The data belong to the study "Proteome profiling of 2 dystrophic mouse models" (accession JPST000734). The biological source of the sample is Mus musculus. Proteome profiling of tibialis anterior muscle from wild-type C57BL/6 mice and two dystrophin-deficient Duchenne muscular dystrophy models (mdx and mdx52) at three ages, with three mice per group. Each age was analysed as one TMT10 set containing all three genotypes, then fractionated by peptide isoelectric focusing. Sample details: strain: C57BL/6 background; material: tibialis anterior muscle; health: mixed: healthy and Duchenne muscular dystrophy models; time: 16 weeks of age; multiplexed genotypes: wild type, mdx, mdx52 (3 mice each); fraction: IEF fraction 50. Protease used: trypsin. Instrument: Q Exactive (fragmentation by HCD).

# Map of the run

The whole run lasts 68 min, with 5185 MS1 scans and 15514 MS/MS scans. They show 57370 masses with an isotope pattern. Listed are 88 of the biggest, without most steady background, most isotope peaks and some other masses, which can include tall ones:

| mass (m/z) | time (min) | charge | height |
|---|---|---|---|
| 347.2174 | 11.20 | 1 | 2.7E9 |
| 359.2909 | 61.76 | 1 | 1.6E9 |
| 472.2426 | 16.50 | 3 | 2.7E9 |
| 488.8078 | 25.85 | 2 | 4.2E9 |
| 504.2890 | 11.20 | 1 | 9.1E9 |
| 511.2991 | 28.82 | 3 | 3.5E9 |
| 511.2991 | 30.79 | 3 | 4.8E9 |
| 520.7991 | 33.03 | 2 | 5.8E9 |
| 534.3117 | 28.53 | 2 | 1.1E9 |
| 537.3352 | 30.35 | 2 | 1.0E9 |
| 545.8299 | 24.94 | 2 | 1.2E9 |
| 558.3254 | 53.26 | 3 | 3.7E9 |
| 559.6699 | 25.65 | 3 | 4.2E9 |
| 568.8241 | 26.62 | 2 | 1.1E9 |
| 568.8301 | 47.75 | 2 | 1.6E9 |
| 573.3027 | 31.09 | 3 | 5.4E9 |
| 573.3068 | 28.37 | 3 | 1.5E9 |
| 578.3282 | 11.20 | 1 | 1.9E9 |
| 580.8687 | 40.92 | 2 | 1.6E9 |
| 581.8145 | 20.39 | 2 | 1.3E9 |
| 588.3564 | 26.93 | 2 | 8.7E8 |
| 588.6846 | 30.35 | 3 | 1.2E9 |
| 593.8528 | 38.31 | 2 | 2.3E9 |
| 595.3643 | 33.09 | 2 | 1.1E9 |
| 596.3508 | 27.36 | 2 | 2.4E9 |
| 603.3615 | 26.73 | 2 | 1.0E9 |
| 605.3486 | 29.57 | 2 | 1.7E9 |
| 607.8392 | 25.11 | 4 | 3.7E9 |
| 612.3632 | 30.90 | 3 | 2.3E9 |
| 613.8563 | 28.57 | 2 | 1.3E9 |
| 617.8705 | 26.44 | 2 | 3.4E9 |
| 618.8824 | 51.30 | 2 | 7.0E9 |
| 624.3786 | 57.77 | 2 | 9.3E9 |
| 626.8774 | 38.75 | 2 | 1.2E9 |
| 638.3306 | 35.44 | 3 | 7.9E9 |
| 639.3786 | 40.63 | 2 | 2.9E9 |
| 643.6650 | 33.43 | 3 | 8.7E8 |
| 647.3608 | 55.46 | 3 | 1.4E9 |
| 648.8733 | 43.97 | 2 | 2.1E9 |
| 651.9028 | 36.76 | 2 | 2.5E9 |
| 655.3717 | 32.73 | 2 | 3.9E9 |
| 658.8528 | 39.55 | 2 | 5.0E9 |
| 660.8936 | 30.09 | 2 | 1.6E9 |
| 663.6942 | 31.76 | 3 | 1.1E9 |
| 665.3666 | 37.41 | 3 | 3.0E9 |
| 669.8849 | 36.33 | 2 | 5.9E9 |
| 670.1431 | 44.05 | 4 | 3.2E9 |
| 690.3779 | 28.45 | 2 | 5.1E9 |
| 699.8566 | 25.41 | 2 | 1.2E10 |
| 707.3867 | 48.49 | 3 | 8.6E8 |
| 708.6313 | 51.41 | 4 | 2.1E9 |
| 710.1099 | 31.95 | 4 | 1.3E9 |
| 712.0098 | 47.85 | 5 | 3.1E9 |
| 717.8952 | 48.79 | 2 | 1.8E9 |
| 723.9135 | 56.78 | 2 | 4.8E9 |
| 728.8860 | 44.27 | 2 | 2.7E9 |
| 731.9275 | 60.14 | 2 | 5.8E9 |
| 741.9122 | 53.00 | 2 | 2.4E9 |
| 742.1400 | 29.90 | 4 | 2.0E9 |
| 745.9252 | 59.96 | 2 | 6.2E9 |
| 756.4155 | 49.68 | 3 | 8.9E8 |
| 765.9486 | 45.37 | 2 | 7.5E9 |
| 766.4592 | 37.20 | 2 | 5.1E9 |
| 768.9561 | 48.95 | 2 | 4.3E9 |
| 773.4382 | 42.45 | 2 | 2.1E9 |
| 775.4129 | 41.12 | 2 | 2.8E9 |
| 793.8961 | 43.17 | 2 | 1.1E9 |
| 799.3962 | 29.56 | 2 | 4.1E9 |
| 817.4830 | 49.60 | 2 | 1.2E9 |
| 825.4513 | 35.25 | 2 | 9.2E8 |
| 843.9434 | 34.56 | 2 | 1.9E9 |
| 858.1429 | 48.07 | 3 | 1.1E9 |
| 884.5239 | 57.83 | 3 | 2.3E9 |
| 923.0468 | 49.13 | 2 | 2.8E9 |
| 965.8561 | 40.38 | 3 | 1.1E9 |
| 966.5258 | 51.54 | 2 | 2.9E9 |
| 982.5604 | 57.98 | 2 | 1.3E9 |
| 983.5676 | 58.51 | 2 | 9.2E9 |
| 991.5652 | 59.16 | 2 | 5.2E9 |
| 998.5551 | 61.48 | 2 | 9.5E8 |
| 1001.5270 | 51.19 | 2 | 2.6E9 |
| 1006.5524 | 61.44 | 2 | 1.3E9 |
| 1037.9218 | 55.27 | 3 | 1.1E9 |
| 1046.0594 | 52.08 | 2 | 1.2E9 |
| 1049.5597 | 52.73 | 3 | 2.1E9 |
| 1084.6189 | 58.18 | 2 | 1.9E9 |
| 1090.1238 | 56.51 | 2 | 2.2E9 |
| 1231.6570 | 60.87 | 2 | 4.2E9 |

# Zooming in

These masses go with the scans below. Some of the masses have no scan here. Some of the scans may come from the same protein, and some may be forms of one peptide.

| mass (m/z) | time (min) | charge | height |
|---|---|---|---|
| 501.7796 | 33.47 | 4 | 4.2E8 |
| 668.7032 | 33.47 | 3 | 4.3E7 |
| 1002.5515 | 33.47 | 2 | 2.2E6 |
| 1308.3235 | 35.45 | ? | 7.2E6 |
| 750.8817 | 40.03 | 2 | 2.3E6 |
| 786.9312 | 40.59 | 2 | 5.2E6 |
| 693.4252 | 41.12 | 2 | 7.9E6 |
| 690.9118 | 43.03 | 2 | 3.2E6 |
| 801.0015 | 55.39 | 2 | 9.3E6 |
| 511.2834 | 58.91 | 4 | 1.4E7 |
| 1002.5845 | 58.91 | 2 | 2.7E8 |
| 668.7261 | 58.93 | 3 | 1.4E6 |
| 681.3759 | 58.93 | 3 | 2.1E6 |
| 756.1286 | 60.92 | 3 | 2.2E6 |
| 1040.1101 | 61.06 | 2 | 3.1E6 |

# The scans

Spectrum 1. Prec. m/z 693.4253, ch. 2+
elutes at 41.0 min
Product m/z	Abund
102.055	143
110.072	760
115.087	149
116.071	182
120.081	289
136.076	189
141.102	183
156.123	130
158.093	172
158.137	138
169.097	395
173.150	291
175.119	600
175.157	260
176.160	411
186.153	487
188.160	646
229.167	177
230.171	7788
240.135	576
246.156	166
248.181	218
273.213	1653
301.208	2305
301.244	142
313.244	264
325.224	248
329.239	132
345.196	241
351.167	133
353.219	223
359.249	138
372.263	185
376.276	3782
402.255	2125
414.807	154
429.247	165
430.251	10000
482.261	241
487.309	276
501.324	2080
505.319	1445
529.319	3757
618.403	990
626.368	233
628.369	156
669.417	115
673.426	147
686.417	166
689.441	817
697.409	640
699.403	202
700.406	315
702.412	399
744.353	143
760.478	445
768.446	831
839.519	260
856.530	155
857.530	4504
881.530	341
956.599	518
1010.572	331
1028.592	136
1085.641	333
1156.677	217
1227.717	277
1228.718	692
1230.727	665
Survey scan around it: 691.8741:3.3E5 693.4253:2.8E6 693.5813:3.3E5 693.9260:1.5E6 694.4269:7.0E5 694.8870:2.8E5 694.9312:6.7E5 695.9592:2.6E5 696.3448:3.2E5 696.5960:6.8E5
Leading candidate: (tmt)-AEVPAALEK(tmt) (near certain, 99%)
Fragment ions:
immonium E 102.055
internal PA-CO 141.102
internal PA 169.097
tag ion 230.171
internal PAA 240.135
a1 273.213
b1 301.208
internal PAAL 353.219
y1-NH3 359.249
y1 376.276
a2 402.255
b2 430.251
internal PAALE 482.261
y2-H2O 487.309
a3 501.324
y2 505.319
b3 529.319
y3 618.403
b4 626.368
a5 669.417
y4 689.441
b5 697.409
y5 760.478
b6 768.446
y6-H2O 839.519
y6 857.530
b7 881.530
y7 956.599
b8 1010.572
y8 1085.641

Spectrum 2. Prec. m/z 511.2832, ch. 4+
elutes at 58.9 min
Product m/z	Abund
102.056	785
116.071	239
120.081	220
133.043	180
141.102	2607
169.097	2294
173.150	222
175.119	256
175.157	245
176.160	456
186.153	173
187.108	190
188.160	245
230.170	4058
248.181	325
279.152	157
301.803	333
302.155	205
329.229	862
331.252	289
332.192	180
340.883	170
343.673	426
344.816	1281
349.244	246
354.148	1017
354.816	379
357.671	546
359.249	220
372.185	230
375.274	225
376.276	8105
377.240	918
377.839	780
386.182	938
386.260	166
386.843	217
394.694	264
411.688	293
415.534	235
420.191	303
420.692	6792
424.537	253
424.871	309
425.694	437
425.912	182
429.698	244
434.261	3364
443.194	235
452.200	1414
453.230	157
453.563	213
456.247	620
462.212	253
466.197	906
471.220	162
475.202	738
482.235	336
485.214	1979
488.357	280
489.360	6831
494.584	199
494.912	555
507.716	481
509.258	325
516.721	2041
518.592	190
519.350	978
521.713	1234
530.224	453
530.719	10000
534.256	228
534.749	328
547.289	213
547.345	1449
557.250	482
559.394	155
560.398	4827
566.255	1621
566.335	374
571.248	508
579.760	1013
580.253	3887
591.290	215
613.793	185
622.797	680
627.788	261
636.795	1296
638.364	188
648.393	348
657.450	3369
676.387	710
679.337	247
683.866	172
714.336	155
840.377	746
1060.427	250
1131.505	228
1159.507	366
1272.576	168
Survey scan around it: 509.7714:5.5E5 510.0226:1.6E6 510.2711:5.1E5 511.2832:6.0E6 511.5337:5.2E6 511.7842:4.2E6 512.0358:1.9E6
Leading candidate: (tmt)-FGLEGC(cam)EVLIPALK(tmt) and a calcium ion in place of two protons (+37.947 Da), position not fixed by the fragments (very likely, 90%)
Fragment ions:
immonium E 102.056
immonium F 120.081
immonium C(cam) 133.043
tag ion 230.170
y4++ 329.229
a1 349.244
y1-NH3 359.249
y1 376.276
b1 377.240
b2 434.261
y2 489.360
a3 519.350
b3 547.345
y3 560.398
y4 657.450
b4 714.336
b7 1060.427
a8 1131.505
b8 1159.507
b9 1272.576

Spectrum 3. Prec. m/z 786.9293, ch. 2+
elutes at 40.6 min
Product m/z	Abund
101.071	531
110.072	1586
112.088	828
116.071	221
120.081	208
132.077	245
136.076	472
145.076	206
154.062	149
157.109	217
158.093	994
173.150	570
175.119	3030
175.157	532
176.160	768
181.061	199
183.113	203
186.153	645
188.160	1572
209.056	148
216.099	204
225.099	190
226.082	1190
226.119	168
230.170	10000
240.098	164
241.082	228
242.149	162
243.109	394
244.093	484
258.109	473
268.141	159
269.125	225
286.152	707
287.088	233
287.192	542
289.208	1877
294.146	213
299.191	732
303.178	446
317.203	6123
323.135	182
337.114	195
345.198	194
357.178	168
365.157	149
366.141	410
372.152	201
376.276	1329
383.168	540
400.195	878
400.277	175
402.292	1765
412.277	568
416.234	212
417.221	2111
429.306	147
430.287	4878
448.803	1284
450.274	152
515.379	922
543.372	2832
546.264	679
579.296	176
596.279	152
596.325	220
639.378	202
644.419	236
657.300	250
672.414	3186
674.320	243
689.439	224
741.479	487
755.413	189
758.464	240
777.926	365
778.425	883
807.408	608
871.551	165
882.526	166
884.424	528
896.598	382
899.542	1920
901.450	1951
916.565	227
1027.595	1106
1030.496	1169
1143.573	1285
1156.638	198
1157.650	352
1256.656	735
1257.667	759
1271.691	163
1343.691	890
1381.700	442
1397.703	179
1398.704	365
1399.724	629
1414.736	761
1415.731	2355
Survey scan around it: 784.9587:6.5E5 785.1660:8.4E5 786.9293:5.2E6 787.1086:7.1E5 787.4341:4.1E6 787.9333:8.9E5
Leading candidate: (tmt)-SLIENLQENQR (near certain, 99%)
Fragment ions:
immonium Q 101.071
immonium R-NH3 112.088
y1-H2O 157.109
y1-NH3 158.093
y1 175.119
internal EN-CO 216.099
internal EN-H2O 226.082
tag ion 230.170
internal QE-H2O 240.098
internal LQ 242.149
internal NQ 243.109
internal EN 244.093
internal QE 258.109
y2-NH3 286.152
a1 289.208
y2 303.178
b1 317.203
internal IEN 357.178
internal QEN 372.152
y3-NH3 400.195
a2 402.292
b2-H2O 412.277
y3 417.221
b2 430.287
a3 515.379
b3 543.372
y4 546.264
a4 644.419
y5-NH3 657.300
b4 672.414
y5 674.320
precursor-H2O++ 777.926
precursor-NH3++ 778.425
a6 871.551
y7-NH3 884.424
b6 899.542
y7 901.450
b7 1027.595
y8 1030.496
y9 1143.573
b8 1156.638
y10 1256.656
y10 13C 1257.667

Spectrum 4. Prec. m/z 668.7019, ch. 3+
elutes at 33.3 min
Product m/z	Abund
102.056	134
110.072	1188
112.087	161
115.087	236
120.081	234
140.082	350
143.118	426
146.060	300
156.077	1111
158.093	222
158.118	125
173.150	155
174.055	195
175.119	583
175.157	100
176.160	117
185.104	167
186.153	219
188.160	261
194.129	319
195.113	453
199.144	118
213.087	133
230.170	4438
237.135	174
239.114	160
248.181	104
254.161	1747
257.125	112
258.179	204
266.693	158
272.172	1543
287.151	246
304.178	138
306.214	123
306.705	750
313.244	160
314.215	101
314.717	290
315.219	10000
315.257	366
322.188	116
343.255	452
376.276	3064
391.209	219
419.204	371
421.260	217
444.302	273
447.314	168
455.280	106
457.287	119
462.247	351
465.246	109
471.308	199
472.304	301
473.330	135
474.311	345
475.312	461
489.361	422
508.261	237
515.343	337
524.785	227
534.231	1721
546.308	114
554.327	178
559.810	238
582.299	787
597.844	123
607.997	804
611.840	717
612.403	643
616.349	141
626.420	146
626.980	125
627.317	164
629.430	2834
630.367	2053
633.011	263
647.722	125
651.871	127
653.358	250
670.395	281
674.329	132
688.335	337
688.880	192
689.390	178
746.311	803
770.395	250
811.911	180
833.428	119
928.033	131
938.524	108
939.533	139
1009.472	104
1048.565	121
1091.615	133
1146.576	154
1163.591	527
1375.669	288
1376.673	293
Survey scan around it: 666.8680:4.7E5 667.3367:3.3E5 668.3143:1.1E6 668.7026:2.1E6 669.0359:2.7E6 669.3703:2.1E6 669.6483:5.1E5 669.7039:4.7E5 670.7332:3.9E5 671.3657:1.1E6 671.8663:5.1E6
Leading candidate: (tmt)-LTADFRDDPDPRK(tmt) (near certain, 99%)
Fragment ions:
immonium R-NH3 112.087
immonium F 120.081
internal DP 213.087
tag ion 230.170
internal PR 254.161
y2-NH3++ 258.179
y2++ 266.693
internal FR 304.178
y3-NH3++ 306.705
y3++ 315.219
a1 315.257
b1 343.255
y1 376.276
internal DFR 419.204
y5++ 421.260
b2 444.302
b3 515.343
b7++ 524.785
internal DFRD 534.231
b8++ 582.299
y3-NH3 612.403
y3 629.430
b4 630.367
b10++ 688.335
y6-H2O 938.524
b7 1048.565
b8 1163.591
b10 1375.669
b10 13C 1376.673

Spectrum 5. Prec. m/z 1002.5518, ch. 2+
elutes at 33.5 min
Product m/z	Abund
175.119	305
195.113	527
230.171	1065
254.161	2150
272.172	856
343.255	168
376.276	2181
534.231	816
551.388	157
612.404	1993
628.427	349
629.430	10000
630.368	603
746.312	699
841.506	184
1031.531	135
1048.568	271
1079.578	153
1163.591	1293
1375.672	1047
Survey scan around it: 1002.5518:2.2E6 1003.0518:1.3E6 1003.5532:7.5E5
The same neutral mass as scan 4, at another charge and at about the same time. Recurring here: that scan's b1, b4, b7, b8, b10, y1 and y3.
Leading candidate: (tmt)-LTADFRDDPDPRK(tmt) (near certain, 99%)
Fragment ions:
tag ion 230.171
internal PR 254.161
b1 343.255
y1 376.276
internal DFRD 534.231
y3-NH3 612.404
y3 629.430
b4 630.368
y5 841.506
b7-NH3 1031.531
b7 1048.568
b8 1163.591
b10 1375.672

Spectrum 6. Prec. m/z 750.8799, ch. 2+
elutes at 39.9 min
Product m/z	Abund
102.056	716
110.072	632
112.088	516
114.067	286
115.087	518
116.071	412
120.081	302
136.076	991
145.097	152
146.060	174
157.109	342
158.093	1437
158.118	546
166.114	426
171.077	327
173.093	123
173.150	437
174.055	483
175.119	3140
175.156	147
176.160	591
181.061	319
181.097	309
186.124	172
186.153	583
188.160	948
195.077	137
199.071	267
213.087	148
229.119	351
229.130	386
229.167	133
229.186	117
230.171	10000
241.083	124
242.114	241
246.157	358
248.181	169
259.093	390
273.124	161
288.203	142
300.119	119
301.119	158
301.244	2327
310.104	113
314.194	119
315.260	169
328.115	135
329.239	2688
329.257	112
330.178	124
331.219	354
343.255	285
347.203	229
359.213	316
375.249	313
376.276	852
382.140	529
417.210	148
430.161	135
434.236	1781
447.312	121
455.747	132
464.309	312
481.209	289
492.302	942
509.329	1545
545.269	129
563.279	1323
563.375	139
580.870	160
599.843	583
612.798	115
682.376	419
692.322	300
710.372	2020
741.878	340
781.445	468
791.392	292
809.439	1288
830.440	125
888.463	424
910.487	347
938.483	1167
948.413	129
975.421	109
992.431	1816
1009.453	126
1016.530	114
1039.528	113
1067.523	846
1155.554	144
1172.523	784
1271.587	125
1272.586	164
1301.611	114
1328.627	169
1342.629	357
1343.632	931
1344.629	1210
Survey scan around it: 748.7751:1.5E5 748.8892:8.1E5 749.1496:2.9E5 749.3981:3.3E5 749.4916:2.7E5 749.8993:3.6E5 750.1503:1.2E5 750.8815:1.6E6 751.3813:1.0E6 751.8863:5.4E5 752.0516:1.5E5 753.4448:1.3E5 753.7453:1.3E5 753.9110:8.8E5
Leading candidate: (tmt)-VYW(diox)VEESTAR (very likely, 90%)
Fragment ions:
immonium E 102.056
immonium R-NH3 112.088
immonium Y 136.076
internal TA-CO 145.097
y1-H2O 157.109
y1-NH3 158.093
internal TA 173.093
y1 175.119
internal VE 229.119
y2-NH3 229.130
tag ion 230.171
internal EE-H2O 241.083
y2 246.157
internal EE 259.093
a1 301.244
b1 329.239
y3-NH3 330.178
y3 347.203
internal YW(diox) 382.140
y4-NH3 417.210
y4 434.236
a2 464.309
internal YW(diox)V 481.209
b2 492.302
y5-H2O 545.269
y5 563.279
a3 682.376
y6 692.322
b3 710.372
precursor-H2O++ 741.878
a4 781.445
y7 791.392
b4 809.439
a5 910.487
b5 938.483
y8-NH3 992.431
y8 1009.453
a6 1039.528
b6 1067.523
y9 1172.523

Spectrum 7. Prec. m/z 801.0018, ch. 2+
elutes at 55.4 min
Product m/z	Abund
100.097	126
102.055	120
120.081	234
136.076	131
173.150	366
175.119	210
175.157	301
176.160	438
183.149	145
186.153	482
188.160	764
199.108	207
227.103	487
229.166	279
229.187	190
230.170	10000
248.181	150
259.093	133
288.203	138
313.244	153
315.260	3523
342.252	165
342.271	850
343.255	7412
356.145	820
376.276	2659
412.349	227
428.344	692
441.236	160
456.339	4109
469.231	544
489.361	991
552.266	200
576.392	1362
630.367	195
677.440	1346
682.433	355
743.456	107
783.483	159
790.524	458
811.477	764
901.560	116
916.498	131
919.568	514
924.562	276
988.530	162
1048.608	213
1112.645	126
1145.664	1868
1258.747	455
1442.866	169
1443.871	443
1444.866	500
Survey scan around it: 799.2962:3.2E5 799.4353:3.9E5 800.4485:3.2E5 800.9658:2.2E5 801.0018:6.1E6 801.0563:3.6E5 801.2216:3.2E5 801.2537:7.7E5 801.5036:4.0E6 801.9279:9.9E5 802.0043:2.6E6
Leading candidate: (tmt)-ILPEEITSLK(tmt) (near certain, 99%)
Fragment ions:
immonium E 102.055
internal PE-CO 199.108
internal PE 227.103
tag ion 230.170
internal EE 259.093
a1 315.260
b1 343.255
internal PEE 356.145
y1 376.276
a2 428.344
b2 456.339
internal LPEE 469.231
y2 489.361
y3 576.392
y4 677.440
b4 682.433
a5 783.483
y5 790.524
b5 811.477
y6-H2O 901.560
y6 919.568
b6 924.562
y7 1048.608
b8 1112.645
y8 1145.664
y9 1258.747

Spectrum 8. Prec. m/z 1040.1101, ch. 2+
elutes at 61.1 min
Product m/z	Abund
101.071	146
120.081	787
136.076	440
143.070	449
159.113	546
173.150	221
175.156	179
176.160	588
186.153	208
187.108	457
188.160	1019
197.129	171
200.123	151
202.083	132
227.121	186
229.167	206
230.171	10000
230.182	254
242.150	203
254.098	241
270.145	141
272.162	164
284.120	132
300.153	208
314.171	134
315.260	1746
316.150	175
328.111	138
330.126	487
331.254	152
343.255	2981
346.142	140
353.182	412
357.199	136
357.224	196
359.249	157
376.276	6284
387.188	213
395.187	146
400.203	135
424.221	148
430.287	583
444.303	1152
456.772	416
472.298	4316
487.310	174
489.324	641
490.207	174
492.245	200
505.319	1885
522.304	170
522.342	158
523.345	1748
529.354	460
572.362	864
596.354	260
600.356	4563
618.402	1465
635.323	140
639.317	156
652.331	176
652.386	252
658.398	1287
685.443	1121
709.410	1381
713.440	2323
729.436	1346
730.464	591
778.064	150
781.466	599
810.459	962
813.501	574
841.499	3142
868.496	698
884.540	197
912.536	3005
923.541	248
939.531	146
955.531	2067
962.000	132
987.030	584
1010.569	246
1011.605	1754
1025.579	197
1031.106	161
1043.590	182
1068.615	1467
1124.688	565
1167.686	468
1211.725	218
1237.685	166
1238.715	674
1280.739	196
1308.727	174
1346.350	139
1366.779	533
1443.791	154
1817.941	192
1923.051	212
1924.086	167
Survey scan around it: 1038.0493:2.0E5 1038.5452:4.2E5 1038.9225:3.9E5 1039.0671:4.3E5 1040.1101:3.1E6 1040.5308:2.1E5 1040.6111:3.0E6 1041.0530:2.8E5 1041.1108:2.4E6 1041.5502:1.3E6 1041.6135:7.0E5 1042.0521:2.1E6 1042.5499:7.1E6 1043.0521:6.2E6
Leading candidate: (tmt)-LEQLQAVLSSYLEK(tmt) (near certain, 99%)
Fragment ions:
immonium Q 101.071
immonium Y 136.076
tag ion 230.171
internal QL 242.150
a1 315.260
b1 343.255
y1-NH3 359.249
y1 376.276
a2 444.303
b2 472.298
y2-H2O 487.310
y2 505.319
a3 572.362
b3 600.356
y3 618.402
a4 685.443
b4 713.440
y4 781.466
a5 813.501
b5 841.499
y5 868.496
a6 884.540
b6 912.536
y6 955.531
b7 1011.605
precursor-H2O++ 1031.106
y7 1068.615
b8 1124.688
y8 1167.686
b9 1211.725
y9 1238.715
b10-H2O 1280.739
y10 1366.779

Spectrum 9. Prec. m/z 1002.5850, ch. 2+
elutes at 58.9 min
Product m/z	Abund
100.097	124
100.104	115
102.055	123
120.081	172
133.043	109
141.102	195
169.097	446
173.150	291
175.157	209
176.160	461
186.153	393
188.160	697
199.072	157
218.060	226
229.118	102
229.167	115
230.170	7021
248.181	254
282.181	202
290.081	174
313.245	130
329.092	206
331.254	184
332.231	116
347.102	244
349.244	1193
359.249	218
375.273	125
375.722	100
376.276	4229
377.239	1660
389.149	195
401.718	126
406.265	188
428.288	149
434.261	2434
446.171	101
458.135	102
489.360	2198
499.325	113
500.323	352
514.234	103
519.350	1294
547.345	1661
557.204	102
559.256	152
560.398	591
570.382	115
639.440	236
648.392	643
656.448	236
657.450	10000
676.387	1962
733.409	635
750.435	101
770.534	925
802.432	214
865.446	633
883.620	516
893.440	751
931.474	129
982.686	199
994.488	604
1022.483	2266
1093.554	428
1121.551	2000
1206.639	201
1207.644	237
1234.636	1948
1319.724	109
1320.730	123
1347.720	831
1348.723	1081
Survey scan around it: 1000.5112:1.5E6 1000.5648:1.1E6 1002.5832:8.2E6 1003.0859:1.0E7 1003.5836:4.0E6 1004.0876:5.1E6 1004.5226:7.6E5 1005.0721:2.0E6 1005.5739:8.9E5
Against scan 2, this peptide measures about 37.95 Da lighter. The peaks in common include scan 2's b1, b2, b3, y1, y2, y3 and y4. Moved by the same mass: that scan's b4 to 676.387, b7 to 1022.483, b8 to 1121.551, b9 to 1234.636.
Leading candidate: (tmt)-FGLEGC(cam)EVLIPALK(tmt) (near certain, 99%)
Fragment ions:
immonium E 102.055
immonium F 120.081
immonium C(cam) 133.043
internal PA-CO 141.102
internal PA 169.097
internal GC(cam) 218.060
internal EV 229.118
tag ion 230.170
internal IPA 282.181
internal C(cam)E 290.081
internal EGC(cam)-H2O 329.092
internal EGC(cam) 347.102
a1 349.244
y1-NH3 359.249
y1 376.276
b1 377.239
internal C(cam)EV 389.149
a2 406.265
b2 434.261
internal GC(cam)EV 446.171
y2 489.360
a3 519.350
b3 547.345
y3 560.398
y4-H2O 639.440
a4 648.392
y4 657.450
b4 676.387
b5 733.409
y5 770.534
a6 865.446
y6 883.620
b6 893.440
y7 982.686
a7 994.488
b7 1022.483
a8 1093.554
b8 1121.551
a9 1206.639
a9 13C 1207.644
b9 1234.636
a10 1319.724
a10 13C 1320.730
b10 1347.720
b10 13C 1348.723

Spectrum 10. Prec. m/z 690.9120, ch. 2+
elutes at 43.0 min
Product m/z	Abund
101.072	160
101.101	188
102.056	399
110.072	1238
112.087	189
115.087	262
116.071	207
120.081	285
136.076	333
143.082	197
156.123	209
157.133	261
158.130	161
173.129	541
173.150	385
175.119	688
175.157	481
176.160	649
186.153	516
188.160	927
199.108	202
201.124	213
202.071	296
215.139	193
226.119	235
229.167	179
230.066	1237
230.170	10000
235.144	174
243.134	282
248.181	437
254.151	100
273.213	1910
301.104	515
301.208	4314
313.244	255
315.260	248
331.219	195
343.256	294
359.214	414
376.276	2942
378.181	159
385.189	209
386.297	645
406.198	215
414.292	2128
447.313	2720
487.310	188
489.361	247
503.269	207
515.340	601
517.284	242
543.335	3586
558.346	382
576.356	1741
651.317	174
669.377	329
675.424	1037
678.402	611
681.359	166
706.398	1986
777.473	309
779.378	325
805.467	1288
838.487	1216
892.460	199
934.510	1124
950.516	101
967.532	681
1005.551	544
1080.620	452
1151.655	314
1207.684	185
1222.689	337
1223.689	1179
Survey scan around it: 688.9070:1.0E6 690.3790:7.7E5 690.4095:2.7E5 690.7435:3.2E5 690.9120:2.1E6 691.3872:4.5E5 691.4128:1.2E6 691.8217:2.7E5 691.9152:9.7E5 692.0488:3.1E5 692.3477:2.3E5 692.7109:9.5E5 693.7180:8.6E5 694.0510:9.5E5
Leading candidate: (tmt)-ALEYVEAK(tmt) (near certain, 99%)
Fragment ions:
immonium E 102.056
immonium Y 136.076
internal LE-CO 215.139
tag ion 230.170
internal LE 243.134
a1 273.213
b1 301.208
y1 376.276
a2 386.297
internal LEY 406.198
b2 414.292
y2 447.313
a3 515.340
b3 543.335
y3-H2O 558.346
y3 576.356
y4 675.424
a4 678.402
b4 706.398
a5 777.473
b5 805.467
y5 838.487
b6 934.510
y6 967.532
b7 1005.551
y7 1080.620

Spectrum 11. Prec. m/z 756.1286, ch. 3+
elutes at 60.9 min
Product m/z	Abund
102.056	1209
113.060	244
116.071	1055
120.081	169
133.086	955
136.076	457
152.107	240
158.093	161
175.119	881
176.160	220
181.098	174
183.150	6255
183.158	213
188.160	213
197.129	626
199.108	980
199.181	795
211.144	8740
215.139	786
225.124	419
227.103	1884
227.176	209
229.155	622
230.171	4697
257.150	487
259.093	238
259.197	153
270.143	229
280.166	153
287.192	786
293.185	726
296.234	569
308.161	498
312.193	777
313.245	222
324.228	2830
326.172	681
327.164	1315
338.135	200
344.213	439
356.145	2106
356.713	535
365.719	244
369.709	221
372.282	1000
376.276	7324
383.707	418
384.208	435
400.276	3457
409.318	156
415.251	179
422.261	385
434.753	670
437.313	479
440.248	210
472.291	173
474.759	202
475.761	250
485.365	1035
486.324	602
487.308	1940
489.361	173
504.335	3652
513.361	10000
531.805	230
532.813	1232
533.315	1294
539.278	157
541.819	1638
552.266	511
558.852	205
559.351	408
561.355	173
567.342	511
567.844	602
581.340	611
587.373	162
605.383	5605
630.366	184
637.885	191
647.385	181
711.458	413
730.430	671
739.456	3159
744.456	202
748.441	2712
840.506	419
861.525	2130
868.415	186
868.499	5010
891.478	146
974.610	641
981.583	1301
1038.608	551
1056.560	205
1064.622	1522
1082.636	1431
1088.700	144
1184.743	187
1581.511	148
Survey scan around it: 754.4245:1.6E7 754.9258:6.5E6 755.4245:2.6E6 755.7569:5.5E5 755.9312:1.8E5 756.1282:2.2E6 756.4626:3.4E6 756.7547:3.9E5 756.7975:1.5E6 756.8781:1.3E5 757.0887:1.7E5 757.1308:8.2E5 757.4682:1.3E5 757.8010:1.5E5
Leading candidate: (tmt)-GLLPEELTPLILE(me)TQK(tmt) (very likely, 90%)
Fragment ions:
immonium E 102.056
internal TP-H2O 181.098
internal LP-CO 183.150
internal LT-H2O 197.129
internal TP 199.108
internal LL-CO 199.181
internal LP 211.144
internal LT 215.139
internal PE 227.103
internal LL 227.176
internal LE(me)-CO 229.155
tag ion 230.171
internal LE(me) 257.150
internal EE 259.093
a1 259.197
b1 287.192
internal LTP 312.193
internal LLP 324.228
internal PEE-H2O 338.135
internal PEE 356.145
y4-H2O++ 365.719
a2 372.282
y1 376.276
b2 400.276
y5-H2O++ 422.261
internal PLIL 437.313
a3 485.365
y2-H2O 486.324
y2-NH3 487.308
y2 504.335
b3 513.361
y3-H2O 587.373
y3 605.383
a5 711.458
y4-H2O 730.430
b5 739.456
y4 748.441
a6 840.506
y5 861.525
b6 868.499
y6 974.610
b7 981.583
b8-H2O 1064.622
b8 1082.636
y8 1184.743

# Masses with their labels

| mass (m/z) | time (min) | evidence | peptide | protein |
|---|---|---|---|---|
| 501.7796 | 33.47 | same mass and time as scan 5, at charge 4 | (tmt)-LTADFRDDPDPRK(tmt) | Got1 |
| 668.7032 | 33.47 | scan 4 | (tmt)-LTADFRDDPDPRK(tmt) | Got1 |
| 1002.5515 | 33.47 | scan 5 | (tmt)-LTADFRDDPDPRK(tmt) | Got1 |
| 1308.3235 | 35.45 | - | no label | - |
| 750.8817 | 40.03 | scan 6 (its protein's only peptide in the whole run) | (tmt)-VYW(diox)VEESTAR | Pi4ka (rests on one peptide) |
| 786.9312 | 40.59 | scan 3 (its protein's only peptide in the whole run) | (tmt)-SLIENLQENQR | Pcnt (rests on one peptide) |
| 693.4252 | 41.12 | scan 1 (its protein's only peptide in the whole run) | (tmt)-AEVPAALEK(tmt) | Thtpa (rests on one peptide) |
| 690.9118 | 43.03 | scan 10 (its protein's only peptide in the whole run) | (tmt)-ALEYVEAK(tmt) | Pdcd11 (rests on one peptide) |
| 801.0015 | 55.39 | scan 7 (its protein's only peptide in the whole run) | (tmt)-ILPEEITSLK(tmt) | Lrrc40 (rests on one peptide) |
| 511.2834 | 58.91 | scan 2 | (tmt)-FGLEGC(cam)EVLIPALK(tmt) plus a calcium ion in place of two protons (+37.947 Da), site not determined | Ogdh |
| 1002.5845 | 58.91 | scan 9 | (tmt)-FGLEGC(cam)EVLIPALK(tmt) | Ogdh |
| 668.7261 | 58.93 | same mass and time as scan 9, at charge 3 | (tmt)-FGLEGC(cam)EVLIPALK(tmt) | Ogdh |
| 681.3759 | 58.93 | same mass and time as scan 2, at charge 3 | (tmt)-FGLEGC(cam)EVLIPALK(tmt) and a calcium ion in place of two protons (+37.947 Da), position not fixed by the fragments | Ogdh |
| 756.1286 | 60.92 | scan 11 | (tmt)-GLLPEELTPLILE(me)TQK(tmt) | Etfa |
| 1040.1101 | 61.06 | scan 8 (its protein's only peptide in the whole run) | (tmt)-LEQLQAVLSSYLEK(tmt) | Wdr18 (rests on one peptide) |